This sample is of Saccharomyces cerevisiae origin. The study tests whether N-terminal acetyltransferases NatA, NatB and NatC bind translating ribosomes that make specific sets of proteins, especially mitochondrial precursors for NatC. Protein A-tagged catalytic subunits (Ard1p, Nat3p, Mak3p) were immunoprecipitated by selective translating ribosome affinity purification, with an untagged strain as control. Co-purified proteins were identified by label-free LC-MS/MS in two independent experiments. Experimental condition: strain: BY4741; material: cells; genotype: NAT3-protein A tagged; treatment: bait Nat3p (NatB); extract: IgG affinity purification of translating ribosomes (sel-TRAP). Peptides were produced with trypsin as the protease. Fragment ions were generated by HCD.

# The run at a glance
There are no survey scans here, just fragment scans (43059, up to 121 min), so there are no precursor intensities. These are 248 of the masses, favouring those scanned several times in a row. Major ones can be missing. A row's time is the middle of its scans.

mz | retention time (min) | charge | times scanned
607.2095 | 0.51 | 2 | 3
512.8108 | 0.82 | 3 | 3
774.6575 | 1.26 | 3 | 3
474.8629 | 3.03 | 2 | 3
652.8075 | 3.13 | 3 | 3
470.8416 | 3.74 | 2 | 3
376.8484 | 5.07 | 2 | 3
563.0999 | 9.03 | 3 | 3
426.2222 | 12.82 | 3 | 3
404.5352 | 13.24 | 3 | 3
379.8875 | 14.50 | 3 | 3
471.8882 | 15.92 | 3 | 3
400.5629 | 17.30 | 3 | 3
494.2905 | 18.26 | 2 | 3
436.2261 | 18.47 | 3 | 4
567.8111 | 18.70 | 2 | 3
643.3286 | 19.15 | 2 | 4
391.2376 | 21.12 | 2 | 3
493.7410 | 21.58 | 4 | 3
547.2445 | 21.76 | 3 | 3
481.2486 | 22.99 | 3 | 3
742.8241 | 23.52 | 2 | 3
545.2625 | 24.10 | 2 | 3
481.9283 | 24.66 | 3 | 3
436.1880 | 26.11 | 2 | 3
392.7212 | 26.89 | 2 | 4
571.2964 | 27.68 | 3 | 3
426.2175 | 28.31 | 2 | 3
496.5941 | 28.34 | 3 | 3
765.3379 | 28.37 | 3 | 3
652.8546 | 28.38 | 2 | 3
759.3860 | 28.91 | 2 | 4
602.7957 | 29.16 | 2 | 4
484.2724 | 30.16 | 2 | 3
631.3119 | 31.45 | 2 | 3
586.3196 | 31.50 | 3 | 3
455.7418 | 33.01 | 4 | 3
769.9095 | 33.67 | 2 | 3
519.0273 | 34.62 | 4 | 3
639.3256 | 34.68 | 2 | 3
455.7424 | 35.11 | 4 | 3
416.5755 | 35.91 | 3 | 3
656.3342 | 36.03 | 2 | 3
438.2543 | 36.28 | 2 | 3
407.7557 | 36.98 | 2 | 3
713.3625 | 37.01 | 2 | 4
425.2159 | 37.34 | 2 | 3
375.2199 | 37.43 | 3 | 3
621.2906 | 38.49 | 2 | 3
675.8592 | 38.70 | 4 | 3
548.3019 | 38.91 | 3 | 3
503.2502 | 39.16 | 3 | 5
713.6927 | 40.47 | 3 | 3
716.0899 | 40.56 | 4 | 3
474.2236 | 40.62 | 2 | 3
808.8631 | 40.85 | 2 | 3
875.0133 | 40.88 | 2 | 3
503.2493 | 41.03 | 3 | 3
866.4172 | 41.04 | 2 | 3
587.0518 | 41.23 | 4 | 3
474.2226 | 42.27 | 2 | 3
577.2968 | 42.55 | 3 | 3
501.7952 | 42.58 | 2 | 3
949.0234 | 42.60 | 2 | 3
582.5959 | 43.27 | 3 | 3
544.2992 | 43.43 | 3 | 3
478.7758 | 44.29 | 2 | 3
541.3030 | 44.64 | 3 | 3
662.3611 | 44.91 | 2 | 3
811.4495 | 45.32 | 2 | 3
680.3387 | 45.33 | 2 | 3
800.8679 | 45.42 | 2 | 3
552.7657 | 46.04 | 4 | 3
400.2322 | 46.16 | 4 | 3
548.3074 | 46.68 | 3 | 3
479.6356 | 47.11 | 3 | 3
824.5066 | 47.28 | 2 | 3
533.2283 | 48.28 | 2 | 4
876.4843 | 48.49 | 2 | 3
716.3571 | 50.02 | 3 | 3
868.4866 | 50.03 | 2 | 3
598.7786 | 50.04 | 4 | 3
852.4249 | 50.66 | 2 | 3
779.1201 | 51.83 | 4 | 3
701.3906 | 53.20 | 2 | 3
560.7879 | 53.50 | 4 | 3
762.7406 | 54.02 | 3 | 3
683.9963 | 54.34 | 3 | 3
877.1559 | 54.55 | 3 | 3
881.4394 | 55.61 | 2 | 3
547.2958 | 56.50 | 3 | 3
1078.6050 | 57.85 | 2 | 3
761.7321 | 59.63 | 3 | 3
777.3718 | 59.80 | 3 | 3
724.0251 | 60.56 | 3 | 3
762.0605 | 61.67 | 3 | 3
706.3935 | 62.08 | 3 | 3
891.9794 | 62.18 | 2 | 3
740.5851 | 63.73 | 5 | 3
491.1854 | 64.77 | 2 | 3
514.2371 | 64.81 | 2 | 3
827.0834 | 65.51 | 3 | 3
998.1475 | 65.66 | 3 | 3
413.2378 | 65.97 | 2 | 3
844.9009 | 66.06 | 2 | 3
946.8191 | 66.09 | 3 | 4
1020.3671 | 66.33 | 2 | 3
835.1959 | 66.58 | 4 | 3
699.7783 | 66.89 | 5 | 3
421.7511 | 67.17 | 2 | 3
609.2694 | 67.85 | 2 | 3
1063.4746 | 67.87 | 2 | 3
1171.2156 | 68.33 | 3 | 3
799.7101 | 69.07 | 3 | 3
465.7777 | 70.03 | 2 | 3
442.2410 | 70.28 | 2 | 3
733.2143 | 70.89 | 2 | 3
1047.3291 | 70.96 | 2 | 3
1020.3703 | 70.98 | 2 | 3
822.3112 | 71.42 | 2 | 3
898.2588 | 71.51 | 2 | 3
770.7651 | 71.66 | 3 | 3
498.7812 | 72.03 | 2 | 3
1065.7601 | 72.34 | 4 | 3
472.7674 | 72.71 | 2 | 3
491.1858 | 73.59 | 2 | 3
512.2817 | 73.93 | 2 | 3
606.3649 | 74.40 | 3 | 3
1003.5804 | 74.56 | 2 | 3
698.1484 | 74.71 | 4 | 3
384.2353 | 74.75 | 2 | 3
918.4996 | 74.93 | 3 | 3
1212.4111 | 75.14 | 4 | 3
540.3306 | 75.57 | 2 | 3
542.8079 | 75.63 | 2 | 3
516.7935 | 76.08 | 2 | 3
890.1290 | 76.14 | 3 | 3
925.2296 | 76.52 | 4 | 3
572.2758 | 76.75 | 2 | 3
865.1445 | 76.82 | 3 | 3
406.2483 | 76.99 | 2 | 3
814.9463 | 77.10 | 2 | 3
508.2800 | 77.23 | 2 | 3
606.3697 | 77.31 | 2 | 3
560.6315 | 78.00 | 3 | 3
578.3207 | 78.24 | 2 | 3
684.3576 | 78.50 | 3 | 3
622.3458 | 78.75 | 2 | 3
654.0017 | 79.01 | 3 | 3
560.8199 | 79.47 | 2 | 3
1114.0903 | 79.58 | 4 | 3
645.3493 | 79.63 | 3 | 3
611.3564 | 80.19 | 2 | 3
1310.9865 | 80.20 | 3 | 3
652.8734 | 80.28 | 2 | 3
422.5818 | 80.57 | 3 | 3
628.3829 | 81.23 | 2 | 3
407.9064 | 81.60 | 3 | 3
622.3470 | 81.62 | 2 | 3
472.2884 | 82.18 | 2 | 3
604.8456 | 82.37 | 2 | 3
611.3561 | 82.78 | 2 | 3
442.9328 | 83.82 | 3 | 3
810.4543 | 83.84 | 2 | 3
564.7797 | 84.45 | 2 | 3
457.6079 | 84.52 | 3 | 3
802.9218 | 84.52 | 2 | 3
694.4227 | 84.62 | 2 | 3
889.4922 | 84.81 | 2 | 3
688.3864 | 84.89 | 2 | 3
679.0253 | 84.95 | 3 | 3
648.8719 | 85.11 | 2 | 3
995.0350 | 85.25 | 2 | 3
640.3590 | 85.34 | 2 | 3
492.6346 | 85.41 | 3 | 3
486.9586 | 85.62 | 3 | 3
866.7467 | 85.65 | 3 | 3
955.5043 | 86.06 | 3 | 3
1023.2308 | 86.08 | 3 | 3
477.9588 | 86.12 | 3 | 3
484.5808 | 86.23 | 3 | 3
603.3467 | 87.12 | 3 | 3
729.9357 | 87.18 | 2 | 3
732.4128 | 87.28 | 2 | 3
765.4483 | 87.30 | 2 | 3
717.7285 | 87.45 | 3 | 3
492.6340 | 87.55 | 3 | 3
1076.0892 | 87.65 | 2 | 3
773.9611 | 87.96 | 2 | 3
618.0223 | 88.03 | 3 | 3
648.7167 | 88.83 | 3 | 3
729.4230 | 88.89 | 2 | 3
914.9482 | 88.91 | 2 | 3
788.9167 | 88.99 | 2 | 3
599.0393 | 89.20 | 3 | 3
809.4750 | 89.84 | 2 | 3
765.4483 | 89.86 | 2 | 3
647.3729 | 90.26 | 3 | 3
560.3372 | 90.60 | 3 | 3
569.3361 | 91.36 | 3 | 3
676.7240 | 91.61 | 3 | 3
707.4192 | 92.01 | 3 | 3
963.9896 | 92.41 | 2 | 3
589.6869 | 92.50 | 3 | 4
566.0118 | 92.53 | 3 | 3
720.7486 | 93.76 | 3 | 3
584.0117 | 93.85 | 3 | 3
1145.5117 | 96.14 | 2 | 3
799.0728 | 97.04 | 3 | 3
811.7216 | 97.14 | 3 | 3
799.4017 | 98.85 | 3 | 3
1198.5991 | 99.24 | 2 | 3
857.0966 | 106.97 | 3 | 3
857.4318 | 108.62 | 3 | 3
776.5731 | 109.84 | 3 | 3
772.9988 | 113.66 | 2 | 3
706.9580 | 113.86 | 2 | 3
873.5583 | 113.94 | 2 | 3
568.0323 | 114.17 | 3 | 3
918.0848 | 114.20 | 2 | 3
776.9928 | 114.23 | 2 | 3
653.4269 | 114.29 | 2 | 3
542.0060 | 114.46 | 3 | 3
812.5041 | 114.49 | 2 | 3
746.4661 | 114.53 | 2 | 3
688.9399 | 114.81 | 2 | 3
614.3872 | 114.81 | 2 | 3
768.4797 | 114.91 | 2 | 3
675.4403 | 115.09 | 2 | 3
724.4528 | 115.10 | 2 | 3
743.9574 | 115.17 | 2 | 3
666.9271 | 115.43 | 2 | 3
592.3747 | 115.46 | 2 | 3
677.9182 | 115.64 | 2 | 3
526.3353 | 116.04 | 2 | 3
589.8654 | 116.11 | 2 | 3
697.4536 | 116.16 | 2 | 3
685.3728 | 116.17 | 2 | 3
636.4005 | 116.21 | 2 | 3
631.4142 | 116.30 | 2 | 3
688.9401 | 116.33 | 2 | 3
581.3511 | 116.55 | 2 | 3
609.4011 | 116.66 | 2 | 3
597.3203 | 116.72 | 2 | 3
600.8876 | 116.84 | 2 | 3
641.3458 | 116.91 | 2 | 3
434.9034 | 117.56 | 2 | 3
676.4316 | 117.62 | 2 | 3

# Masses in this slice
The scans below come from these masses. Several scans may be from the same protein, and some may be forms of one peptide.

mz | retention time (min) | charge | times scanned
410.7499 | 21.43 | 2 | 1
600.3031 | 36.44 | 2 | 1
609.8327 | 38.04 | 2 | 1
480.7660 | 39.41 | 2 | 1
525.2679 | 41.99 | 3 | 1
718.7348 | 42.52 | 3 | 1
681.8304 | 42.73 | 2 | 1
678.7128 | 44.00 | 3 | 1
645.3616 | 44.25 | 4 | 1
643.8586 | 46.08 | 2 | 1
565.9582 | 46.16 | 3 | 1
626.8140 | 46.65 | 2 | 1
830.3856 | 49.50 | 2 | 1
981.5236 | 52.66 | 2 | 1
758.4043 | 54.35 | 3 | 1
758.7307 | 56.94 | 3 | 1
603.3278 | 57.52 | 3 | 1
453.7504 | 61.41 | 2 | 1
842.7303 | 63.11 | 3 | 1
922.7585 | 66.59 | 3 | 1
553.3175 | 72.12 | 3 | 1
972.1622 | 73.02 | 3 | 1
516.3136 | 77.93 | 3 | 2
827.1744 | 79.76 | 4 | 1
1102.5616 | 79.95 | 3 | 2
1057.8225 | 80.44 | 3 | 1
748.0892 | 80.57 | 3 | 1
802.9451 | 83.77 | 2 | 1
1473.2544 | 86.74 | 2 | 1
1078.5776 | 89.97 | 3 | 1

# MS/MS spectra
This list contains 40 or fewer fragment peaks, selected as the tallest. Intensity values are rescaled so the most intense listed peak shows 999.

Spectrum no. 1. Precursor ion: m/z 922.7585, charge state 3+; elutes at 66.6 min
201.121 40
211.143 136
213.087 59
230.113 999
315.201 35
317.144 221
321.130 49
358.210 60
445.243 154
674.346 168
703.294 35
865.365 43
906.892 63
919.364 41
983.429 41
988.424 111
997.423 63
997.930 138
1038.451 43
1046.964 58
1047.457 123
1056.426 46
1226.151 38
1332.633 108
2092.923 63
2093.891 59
Ion assignments:
mz,ion
201.12,b(2)
211.14,int(PI)
213.09,y(2)-NH3
230.11,y(2)
317.14,y(3)
358.21,int(PIF)
445.24,int(PIFS)
674.35,y(6)
703.29,b(6)
865.37,b(15) 2+
906.89,b(16)-H2O 2+
919.36,b(8)
988.42,b(17)-H2O 2+
997.42,b(17) 2+
997.93,b(17) 2+ 13C
1038.45,b(18)-NH3 2+
1046.96,b(18) 2+
1047.46,b(18) 2+ 13C
1056.43,b(9)
2092.92,b(18)
Leading candidate: SIYHSDTDHPIFDNSTYVPIFSPN - 0.90

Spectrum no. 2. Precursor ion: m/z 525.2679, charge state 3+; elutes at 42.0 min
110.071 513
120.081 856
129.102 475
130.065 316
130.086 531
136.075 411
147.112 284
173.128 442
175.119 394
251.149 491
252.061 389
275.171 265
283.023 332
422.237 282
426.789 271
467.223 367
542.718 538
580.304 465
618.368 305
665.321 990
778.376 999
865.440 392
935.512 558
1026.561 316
Ion assignments:
mz,ion
110.07,imm. H
120.08,imm. F
129.10,y(1)-H2O
130.09,y(1)-NH3
147.11,y(1)
251.15,b(2)
275.17,y(2)
422.24,y(3)
467.22,b(4)
580.30,b(5)
665.32,y(5)
778.38,b(7)-H2O
865.44,y(7)
Leading candidate: LHTDIESLNEFQK - 0.99

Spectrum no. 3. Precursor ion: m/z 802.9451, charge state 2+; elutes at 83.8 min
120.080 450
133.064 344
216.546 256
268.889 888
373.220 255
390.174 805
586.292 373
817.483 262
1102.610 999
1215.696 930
Ion assignments:
mz,ion
120.08,imm. F
373.22,y(3)
390.17,b(3)
817.48,y(7)
1102.61,y(10)
1215.70,y(11)
Leading candidate: NFQIGDLALFLPTR - 0.90

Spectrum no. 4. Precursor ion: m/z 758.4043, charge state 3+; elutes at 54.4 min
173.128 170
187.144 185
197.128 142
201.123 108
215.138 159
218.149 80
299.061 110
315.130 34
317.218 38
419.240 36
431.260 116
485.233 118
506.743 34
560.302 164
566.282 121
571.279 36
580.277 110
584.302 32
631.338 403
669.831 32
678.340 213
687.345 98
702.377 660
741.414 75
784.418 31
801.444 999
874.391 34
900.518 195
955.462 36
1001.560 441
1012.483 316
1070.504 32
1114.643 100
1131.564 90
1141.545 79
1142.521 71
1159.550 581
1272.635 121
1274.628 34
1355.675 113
Ion assignments:
mz,ion
187.14,a(2)
197.13,b(2)-H2O
201.12,y(2)-NH3
215.14,b(2)
218.15,y(2)
315.13,int(AEN)
317.22,y(3)
419.24,int(LAPH)
431.26,y(4)
506.74,b(10) 2+
560.30,y(5)
571.28,b(11)-H2O 2+
580.28,b(11) 2+
631.34,y(6)
678.34,b(13)-H2O 2+
687.35,b(13) 2+
702.38,y(7)
784.42,y(8)-NH3
801.44,y(8)
900.52,y(9)
955.46,b(9)
1001.56,y(10)
1012.48,b(10)
1114.64,y(11)
1141.55,b(11)-H2O
1142.52,b(11)-NH3
1159.55,b(11)
1272.64,b(12)
1355.68,b(13)-H2O
Leading candidate: TLAPHGTYNGFITVVAAENVAK - 0.99

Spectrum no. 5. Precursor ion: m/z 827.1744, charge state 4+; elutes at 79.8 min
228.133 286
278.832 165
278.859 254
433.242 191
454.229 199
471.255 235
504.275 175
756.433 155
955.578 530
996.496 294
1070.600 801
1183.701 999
Ion assignments:
mz,ion
228.13,b(2)
433.24,y(4)
504.28,y(5)
996.50,y(18) 2+
Leading candidate: NIINSNIGPMLFPPNHLDINVEDIMAAQSK - 0.60

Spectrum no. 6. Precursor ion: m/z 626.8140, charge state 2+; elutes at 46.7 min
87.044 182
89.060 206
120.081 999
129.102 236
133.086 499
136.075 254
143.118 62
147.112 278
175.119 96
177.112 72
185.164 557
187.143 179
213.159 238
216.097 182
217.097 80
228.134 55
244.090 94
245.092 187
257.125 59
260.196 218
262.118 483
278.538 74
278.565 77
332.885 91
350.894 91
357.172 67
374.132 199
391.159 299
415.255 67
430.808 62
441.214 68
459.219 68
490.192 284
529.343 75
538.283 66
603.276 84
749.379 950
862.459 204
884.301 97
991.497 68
Ion assignments:
mz,ion
120.08,imm. F
129.10,y(1)-H2O
136.08,imm. Y
147.11,y(1)
216.10,int(NE-CO)
244.09,int(NE)
245.09,b(2)-NH3
260.20,y(2)
262.12,b(2)
374.13,b(3)-NH3
391.16,b(3)
490.19,int(PNYD)
538.28,y(4)
603.28,int(PNYDL)
749.38,y(6)
862.46,y(7)
991.50,y(8)
Leading candidate: FNELPNYDLK - 0.99

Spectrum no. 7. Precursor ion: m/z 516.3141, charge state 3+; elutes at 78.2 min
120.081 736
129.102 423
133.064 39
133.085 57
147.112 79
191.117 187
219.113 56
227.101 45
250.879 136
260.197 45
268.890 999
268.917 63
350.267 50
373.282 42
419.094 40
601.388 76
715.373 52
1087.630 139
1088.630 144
Ion assignments:
mz,ion
120.08,imm. F
129.10,y(1)-H2O
147.11,y(1)
191.12,a(2)
219.11,b(2)
260.20,y(2)
373.28,y(3)
601.39,y(5)
1087.63,y(9)
1088.63,y(9) 13C
Leading candidate: FALKPEFIIDLLK - 0.99

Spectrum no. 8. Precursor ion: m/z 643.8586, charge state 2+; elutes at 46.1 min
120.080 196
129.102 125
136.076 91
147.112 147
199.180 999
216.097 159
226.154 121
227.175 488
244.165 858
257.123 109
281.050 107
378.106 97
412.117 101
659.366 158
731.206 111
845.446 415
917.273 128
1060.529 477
Ion assignments:
mz,ion
129.10,y(1)-H2O
147.11,y(1)
199.18,a(2)
216.10,int(SQ)
226.15,y(2)-H2O
227.18,b(2)
244.17,y(2)
659.37,y(6)
845.45,y(7)
1060.53,y(9)
Leading candidate: ILSQWSNTIPK - 0.99

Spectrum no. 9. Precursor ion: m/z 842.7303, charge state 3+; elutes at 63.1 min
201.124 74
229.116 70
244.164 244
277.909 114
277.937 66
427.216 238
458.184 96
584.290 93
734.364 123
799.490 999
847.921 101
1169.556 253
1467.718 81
Ion assignments:
mz,ion
201.12,a(2)
229.12,b(2)
244.16,y(2)
458.18,b(4)
734.36,y(14) 2+
847.92,y(16) 2+
1169.56,y(11)
1467.72,y(14)
Leading candidate: LDDNMGWNIGQIGMDHSSLPTPK - 0.90

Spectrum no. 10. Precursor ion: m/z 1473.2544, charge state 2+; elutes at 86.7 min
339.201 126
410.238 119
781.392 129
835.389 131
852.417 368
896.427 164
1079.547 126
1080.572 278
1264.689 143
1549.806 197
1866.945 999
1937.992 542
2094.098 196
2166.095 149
Ion assignments:
mz,ion
339.20,int(PQL)
410.24,int(PQLA)
781.39,b(7)
835.39,b(8)-NH3
852.42,b(8)
896.43,y(8)
1079.55,b(11)
1080.57,y(10)
1264.69,y(12)
1549.81,y(15)
1866.95,y(18)
1937.99,y(19)
2094.10,y(21)
Leading candidate: DNVNPQLAGVAPGYGIDALAIDEFTLGSK - 0.90

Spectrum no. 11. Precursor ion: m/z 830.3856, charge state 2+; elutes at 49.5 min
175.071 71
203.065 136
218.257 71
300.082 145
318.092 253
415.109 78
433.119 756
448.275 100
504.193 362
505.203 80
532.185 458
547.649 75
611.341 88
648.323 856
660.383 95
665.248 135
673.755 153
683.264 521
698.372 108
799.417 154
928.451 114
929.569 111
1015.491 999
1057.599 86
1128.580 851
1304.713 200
Ion assignments:
mz,ion
175.07,a(2)
203.07,b(2)
300.08,b(3)-H2O
318.09,b(3)
415.11,b(4)-H2O
433.12,b(4)
448.28,y(4)
504.19,a(5)
532.19,b(5)
611.34,y(5)
698.37,y(6)
799.42,y(7)
928.45,y(8)
1015.49,y(9)
1128.58,y(10)
Leading candidate: DSDDVISETSYSTLK - 0.99

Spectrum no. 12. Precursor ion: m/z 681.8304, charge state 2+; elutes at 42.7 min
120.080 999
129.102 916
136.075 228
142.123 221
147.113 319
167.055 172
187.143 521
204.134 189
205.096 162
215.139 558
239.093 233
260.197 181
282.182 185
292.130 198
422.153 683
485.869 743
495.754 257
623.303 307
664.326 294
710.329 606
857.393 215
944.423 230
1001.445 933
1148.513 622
Ion assignments:
mz,ion
120.08,imm. F
129.10,y(1)-H2O
147.11,y(1)
187.14,a(2)
205.10,int(FG)
215.14,b(2)
292.13,int(FGS)
623.30,y(6)
710.33,y(7)
857.39,y(8)
944.42,y(9)
1001.45,b(10)
1148.51,y(11)
Leading candidate: LTFGSFSSSSTNK - 0.99

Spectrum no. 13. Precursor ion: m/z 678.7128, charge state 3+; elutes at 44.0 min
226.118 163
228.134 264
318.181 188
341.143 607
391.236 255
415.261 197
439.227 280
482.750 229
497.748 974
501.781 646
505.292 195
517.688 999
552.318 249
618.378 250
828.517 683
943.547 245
Ion assignments:
mz,ion
341.14,int(PQD)
439.23,b(4)
505.29,y(5)
552.32,b(5)
618.38,y(6)
828.52,y(8)
943.55,y(9)
Leading candidate: TTHVIVQSPQDPIIATVSK - 0.90

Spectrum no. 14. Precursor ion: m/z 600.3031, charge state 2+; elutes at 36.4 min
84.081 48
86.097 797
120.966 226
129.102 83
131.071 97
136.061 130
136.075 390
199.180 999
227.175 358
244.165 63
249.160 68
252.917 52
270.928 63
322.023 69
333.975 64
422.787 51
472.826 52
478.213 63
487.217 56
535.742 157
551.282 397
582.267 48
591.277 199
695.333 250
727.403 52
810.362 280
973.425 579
Ion assignments:
mz,ion
84.08,imm. K-NH3
86.10,imm. L/I
129.10,y(1)-H2O
136.08,imm. Y
199.18,a(2)
227.18,b(2)
478.21,y(9)-H2O 2+
487.22,y(9) 2+
551.28,y(5)
695.33,y(7)
810.36,y(8)
973.43,y(9)
Leading candidate: LLYDGSPGYSK - 0.90

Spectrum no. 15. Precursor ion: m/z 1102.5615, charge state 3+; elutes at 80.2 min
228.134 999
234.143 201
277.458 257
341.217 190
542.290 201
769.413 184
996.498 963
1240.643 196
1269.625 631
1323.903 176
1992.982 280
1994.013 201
Ion assignments:
mz,ion
228.13,b(2)
234.14,y(2)
341.22,b(3)
542.29,b(5)
769.41,b(7)
996.50,y(18) 2+
Leading candidate: NIINSNIGPMLFPPNHLDINVEDIMAAQSK - 0.60

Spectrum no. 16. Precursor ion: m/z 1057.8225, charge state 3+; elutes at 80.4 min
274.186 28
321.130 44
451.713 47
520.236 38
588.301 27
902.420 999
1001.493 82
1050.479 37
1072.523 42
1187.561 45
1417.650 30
Ion assignments:
mz,ion
274.19,y(2)
451.71,y(8) 2+
520.24,b(5)
902.42,y(8)
1001.49,y(9)
1050.48,b(10)
1072.52,y(10)
1187.56,y(11)
1417.65,y(13)
Leading candidate: GSDFITNTVDPYIVMTTEDAVPGTDEEVR - 0.90

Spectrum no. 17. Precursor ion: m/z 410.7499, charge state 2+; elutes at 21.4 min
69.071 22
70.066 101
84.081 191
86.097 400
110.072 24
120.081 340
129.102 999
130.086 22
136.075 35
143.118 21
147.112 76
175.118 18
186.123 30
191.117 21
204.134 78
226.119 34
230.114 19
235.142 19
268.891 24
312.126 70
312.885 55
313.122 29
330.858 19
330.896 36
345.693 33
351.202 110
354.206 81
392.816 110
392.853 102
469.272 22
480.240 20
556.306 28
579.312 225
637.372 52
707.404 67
Ion assignments:
mz,ion
84.08,imm. K-NH3
86.10,imm. L/I
120.08,imm. F
129.10,y(1)-H2O
130.09,y(1)-NH3
147.11,y(1)
186.12,y(2)-H2O
204.13,y(2)
345.69,y(6)-NH3 2+
351.20,y(3)
354.21,y(6) 2+
480.24,y(4)
579.31,y(5)
707.40,y(6)
Leading candidate: IKVEFGK - 0.99

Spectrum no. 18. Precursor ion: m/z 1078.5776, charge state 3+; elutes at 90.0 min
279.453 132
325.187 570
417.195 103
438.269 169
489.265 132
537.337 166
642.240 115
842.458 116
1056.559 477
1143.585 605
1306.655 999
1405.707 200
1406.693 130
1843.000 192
Ion assignments:
mz,ion
325.19,int(PIN)
417.20,b(4)
438.27,int(IPIN)
489.27,y(4)
537.34,int(PINLV)
842.46,b(8)
1056.56,y(9)
1143.59,y(10)
1306.66,y(11)
1405.71,y(12)
1843.00,y(16)
Leading candidate: VTESIVNVSTTFIPINLVYSPEELVNVEK - 0.90

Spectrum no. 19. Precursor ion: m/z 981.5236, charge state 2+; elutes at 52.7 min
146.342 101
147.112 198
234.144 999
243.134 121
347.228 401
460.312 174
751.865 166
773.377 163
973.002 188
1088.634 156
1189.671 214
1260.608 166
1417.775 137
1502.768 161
Ion assignments:
mz,ion
147.11,y(1)
234.14,y(2)
243.13,int(EL)
347.23,y(3)
460.31,y(4)
751.87,b(14) 2+
773.38,b(8)
973.00,precursor-NH3 2+
1189.67,y(10)
1260.61,b(12)
Leading candidate: NSGSSLNLTKEELELISK - 0.90

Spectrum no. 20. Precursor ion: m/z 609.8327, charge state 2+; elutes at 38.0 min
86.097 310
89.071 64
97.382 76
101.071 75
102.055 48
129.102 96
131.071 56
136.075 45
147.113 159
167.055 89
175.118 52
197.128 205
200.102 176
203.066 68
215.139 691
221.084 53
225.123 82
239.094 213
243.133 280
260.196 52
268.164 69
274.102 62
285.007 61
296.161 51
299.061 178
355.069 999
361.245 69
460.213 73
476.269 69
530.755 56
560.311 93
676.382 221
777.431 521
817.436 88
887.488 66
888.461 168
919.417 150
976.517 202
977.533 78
Ion assignments:
mz,ion
86.10,imm. L/I
101.07,imm. Q
102.06,a(1)
129.10,y(1)-H2O
147.11,y(1)
200.10,int(AQ)
215.14,a(2)
225.12,b(2)-H2O
243.13,b(2)
260.20,y(2)
296.16,b(3)-H2O
361.25,y(3)
476.27,y(4)
676.38,y(6)
777.43,y(7)
887.49,y(8)-H2O
888.46,y(8)-NH3
976.52,y(9)
Leading candidate: ELAQTSIDTLK - 0.99

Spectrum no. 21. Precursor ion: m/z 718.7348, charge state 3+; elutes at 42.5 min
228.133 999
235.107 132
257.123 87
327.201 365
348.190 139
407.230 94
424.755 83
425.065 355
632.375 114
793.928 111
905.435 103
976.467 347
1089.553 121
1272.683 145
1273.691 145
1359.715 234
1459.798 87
Ion assignments:
mz,ion
228.13,b(2)
257.12,int(QQ)
327.20,b(3)
407.23,y(3)
632.38,y(5)
793.93,y(15) 2+
1272.68,y(11)
1273.69,y(11) 13C
1359.72,y(12)
Leading candidate: LNVLQGAVSPSQQVTPKPYK - 0.90

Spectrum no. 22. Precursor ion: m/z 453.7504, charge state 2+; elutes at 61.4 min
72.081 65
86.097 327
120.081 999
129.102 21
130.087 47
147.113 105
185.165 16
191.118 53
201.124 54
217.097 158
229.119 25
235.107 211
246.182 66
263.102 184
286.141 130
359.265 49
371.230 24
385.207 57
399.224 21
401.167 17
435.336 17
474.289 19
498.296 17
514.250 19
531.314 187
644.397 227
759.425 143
Ion assignments:
mz,ion
72.08,imm. V
86.10,imm. L/I
120.08,imm. F
129.10,y(1)-H2O
130.09,y(1)-NH3
147.11,y(1)
201.12,int(DI-CO)
229.12,int(DI)
235.11,a(2)
246.18,y(2)
263.10,b(2)
286.14,int(DIG)
359.27,y(3)
385.21,int(GDLV)
399.22,int(IGDL)
401.17,int(DIGD)
474.29,y(4)
531.31,y(5)
644.40,y(6)
759.43,y(7)
Leading candidate: FDIGDLVK - 0.99

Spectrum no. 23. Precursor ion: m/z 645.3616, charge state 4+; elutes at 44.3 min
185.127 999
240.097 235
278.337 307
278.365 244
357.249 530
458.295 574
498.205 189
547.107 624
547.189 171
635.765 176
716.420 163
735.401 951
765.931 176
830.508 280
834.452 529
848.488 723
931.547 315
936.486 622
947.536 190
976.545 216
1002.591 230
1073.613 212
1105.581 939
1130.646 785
Ion assignments:
mz,ion
185.13,b(2)
830.51,y(9)
931.55,y(10)
936.49,b(11)
1002.59,y(11)
1073.61,y(12)
1130.65,y(13)
Leading candidate: IASGAAHATVGIAGTGIGAATGVATGGLKK - 0.60

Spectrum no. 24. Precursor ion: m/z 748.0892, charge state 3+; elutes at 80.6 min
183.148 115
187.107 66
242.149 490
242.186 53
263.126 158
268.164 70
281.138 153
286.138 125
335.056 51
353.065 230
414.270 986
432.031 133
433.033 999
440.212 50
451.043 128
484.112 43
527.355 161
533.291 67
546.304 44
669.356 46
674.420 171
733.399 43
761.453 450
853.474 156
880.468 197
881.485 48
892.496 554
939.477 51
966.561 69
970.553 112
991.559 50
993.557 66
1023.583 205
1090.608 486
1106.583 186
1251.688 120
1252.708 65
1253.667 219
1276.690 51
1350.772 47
Ion assignments:
mz,ion
242.19,y(2)-H2O
268.16,int(PIG)
286.14,int(GLD)
414.27,y(4)
440.21,int(PIGGD)
527.36,y(5)
674.42,y(6)
761.45,y(7)
853.47,b(9)
892.50,y(8)
966.56,b(10)
991.56,y(9)
1023.58,b(11)
1106.58,y(10)
1251.69,b(13)
1276.69,y(12)
1350.77,b(14)
Leading candidate: ALKPIGGDTLGLDVMSFLPGLK - 0.90

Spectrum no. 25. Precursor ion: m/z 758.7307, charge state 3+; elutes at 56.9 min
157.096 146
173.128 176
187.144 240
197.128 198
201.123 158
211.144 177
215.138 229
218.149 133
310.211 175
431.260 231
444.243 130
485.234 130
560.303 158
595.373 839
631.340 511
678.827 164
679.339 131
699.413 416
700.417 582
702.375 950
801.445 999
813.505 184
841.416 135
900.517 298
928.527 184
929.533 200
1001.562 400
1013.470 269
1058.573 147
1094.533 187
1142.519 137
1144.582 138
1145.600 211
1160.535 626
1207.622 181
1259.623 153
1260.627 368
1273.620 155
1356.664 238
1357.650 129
Against scan 4, this peptide measures about 0.98 Da heavier. Shared peaks include that scan's y(2), y(4), y(5), y(6), y(7), y(8), y(9) and y(10). Moved by the same mass: scan 4's b(10) to 1013.47, b(11) to 1160.54, b(12) to 1273.62.
Ion assignments:
mz,ion
187.14,a(2)
197.13,b(2)-H2O
201.12,y(2)-NH3
215.14,b(2)
218.15,y(2)
431.26,y(4)
560.30,y(5)
631.34,y(6)
678.83,b(13)-H2O 2+
702.38,y(7)
801.45,y(8)
841.42,b(8)
900.52,y(9)
1001.56,y(10)
1013.47,b(10)
1142.52,b(11)-H2O
1160.54,b(11)
1273.62,b(12)
1356.66,b(13)-H2O
1357.65,b(13)-NH3
Leading candidate: TLAPHGTYN[Deamidated]GFITVVAAENVAK - 0.80

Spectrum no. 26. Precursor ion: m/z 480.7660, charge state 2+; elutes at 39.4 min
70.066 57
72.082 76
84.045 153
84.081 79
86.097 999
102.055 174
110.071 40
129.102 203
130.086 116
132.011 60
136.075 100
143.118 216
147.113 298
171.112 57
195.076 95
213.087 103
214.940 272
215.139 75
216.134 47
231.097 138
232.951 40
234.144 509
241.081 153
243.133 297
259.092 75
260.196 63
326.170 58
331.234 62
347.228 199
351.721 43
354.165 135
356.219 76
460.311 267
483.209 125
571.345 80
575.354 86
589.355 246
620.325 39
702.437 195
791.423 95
Against scan 19, the neutral mass is about 1001.52 Da lighter. Shared peaks include scan 19's y(1), y(2), y(3) and y(4). Shifted by that mass: that scan's b(12) to 259.09 (b(2) here).
Ion assignments:
mz,ion
84.05,imm. E-H2O
84.08,imm. K-NH3
86.10,imm. L/I
102.06,a(1)
129.10,y(1)-H2O
130.09,y(1)-NH3
147.11,y(1)
215.14,int(EL-CO)
216.13,y(2)-H2O
231.10,a(2)
234.14,y(2)
241.08,b(2)-H2O
243.13,int(EL)
259.09,b(2)
347.23,y(3)
351.72,y(6) 2+
354.17,b(3)-H2O
356.22,int(LEL)
460.31,y(4)
483.21,b(4)-H2O
571.35,y(5)-H2O
589.36,y(5)
702.44,y(6)
Leading candidate: EELELISK - 0.99

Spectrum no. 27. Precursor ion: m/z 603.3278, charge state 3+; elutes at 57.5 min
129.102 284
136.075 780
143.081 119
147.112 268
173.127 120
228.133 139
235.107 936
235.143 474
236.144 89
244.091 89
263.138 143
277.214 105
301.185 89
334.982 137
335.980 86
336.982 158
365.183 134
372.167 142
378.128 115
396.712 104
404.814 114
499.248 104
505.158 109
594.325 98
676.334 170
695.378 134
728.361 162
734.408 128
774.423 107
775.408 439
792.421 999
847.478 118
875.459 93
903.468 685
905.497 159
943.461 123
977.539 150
Ion assignments:
mz,ion
129.10,y(1)-H2O
147.11,y(1)
396.71,y(7) 2+
499.25,int(PTSNV)
594.33,y(5)
676.33,b(6)
695.38,y(6)
774.42,y(7)-H2O
775.41,b(7)
792.42,y(7)
903.47,b(8)
905.50,y(8)
Leading candidate: DRFIGSVQIPTSNVFK - 0.90

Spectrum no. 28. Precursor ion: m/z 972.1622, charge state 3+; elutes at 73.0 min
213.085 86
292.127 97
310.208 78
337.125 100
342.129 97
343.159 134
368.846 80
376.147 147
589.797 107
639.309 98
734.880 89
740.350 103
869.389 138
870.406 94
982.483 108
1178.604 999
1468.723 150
Ion assignments:
mz,ion
213.09,int(PD)
292.13,int(YQ)
310.21,int(LPV)
342.13,int(PDE)
589.80,y(11) 2+
639.31,y(6)
740.35,y(7)
869.39,y(8)
982.48,y(9)
1178.60,y(11)
Leading candidate: VLSQFSTLNPDEYQLPVIETGSSNFK isolated at M+1 - 0.55

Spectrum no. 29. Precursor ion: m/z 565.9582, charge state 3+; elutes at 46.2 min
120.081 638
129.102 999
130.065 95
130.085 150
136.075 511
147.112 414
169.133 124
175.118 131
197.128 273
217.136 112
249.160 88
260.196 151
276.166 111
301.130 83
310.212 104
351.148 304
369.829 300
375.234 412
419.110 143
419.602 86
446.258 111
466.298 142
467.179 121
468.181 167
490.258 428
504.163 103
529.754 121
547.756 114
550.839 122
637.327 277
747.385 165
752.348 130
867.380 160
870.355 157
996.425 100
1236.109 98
Ion assignments:
mz,ion
120.08,imm. F
136.08,imm. Y
175.12,y(1)
276.17,y(2)
310.21,int(PVL)
375.23,y(3)
490.26,y(4)
637.33,y(5)
752.35,y(6)
867.38,y(7)
996.43,y(8)
Leading candidate: VKPVLYEDDFDVTR - 0.98

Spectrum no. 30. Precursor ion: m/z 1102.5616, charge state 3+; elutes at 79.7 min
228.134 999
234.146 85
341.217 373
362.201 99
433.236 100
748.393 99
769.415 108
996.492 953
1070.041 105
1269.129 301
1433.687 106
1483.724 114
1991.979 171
Ion assignments:
mz,ion
228.13,b(2)
234.15,y(2)
341.22,b(3)
362.20,y(3)
433.24,y(4)
748.39,y(7)
769.42,b(7)
996.49,y(18) 2+
1070.04,y(19) 2+
1269.13,y(23) 2+
1433.69,y(13)
1991.98,y(18)
Leading candidate: NIINSNIGPMLFPPNHLDINVEDIMAAQSK - 0.90

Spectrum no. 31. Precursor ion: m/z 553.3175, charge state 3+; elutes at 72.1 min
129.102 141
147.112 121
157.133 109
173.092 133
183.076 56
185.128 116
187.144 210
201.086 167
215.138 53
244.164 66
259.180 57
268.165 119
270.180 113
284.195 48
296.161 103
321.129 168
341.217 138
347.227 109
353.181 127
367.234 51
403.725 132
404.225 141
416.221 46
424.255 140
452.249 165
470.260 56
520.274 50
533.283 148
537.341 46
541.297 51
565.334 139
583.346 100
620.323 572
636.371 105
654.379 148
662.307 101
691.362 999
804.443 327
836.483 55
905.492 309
Ion assignments:
mz,ion
129.10,y(1)-H2O
147.11,y(1)
157.13,int(AI-CO)
173.09,a(2)
183.08,b(2)-H2O
185.13,int(AI)
187.14,int(TI-CO)
201.09,b(2)
215.14,int(TI)
270.18,int(IGV)
284.20,int(VLA)
296.16,b(3)-H2O
341.22,int(AIGV)
347.23,y(3)
353.18,b(4)-H2O
452.25,b(5)-H2O
470.26,b(5)
565.33,b(6)-H2O
583.35,b(6)
620.32,y(6)
636.37,b(7)-H2O
654.38,b(7)
691.36,y(7)
804.44,y(8)
836.48,b(9)-H2O
905.49,y(9)
Leading candidate: EAIGVLAVTIASADSLK - 0.99

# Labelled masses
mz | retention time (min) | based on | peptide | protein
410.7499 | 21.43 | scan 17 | IKVEFGK | TCB3
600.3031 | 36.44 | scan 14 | LLYDGSPGYSK | YHC1
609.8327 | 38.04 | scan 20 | ELAQTSIDTLK | YHC1
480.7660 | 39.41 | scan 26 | EELELISK | ERB1
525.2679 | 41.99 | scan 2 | LHTDIESLNEFQK | RTT107
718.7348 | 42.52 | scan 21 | LNVLQGAVSPSQQVTPKPYK | MSB1
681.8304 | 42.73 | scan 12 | LTFGSFSSSSTNK | RTT107
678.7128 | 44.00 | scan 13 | TTHVIVQSPQDPIIATVSK | RTT107
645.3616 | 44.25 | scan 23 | IASGAAHATVGIAGTGIGAATGVATGGLKK (uncertain) | TCB3, if the peptide is right
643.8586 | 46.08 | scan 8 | ILSQWSNTIPK | YHC1
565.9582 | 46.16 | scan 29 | VKPVLYEDDFDVTR | MAG2
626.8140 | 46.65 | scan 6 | FNELPNYDLK | RTT107
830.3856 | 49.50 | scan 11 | DSDDVISETSYSTLK | TCB3
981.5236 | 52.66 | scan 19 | NSGSSLNLTKEELELISK | ERB1
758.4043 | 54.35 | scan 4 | TLAPHGTYNGFITVVAAENVAK | TCB3
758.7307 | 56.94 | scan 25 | TLAPHGTYN[Deamidated]GFITVVAAENVAK (uncertain) | TCB3, if the peptide is right
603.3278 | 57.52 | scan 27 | DRFIGSVQIPTSNVFK | TCB3
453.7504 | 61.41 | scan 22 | FDIGDLVK | YHC1
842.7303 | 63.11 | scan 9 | LDDNMGWNIGQIGMDHSSLPTPK | RTT107
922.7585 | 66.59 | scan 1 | SIYHSDTDHPIFDNSTYVPIFSPN | TCB3
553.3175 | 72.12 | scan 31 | EAIGVLAVTIASADSLK | TCB3
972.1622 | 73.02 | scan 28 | VLSQFSTLNPDEYQLPVIETGSSNFK isolated at M+1 (uncertain) | MSB1, if the peptide is right
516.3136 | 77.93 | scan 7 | FALKPEFIIDLLK | RTT107
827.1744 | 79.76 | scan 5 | NIINSNIGPMLFPPNHLDINVEDIMAAQSK (uncertain) | TCB3, if the peptide is right
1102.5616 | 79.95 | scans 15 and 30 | NIINSNIGPMLFPPNHLDINVEDIMAAQSK | TCB3
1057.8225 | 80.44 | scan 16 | GSDFITNTVDPYIVMTTEDAVPGTDEEVR | TCB3
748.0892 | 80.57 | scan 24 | ALKPIGGDTLGLDVMSFLPGLK | TCB3
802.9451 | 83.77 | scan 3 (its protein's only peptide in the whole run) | NFQIGDLALFLPTR | ATG11 (rests on one peptide)
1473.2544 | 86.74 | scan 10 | DNVNPQLAGVAPGYGIDALAIDEFTLGSK | TCB3
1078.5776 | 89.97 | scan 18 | VTESIVNVSTTFIPINLVYSPEELVNVEK | TCB3

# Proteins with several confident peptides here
- Scans 1, 4, 10, 11, 16, 17, 18, 24, 27, 30 and 31: 11 peptides of Tricalbin-3 (TCB3, Q03640). These scans cover residues 300-328, 405-411, 432-453, 458-533, 835-858, 874-889, 918-946, 1078-1092 and 1408-1429 of its 1545 residues. Scans 5, 15, 23 and 25 may belong here too.
- Scans 2, 6, 7, 9, 12 and 13: 6 peptides of Regulator of Ty1 transposition protein 107 (RTT107, P38850). These scans cover residues 161-192, 471-493, 779-791, 829-838 and 899-911 of its 1070 residues.
- Scans 8, 14, 20 and 22: 4 peptides of U1 small nuclear ribonucleoprotein C (YHC1, Q05900). These scans cover residues 96-117, 125-132 and 179-189 of its 231 residues.
- Scans 19 and 26: 2 peptides of Ribosome biogenesis protein ERB1 (ERB1, Q04660). These scans cover residues 209-226 of its 807 residues.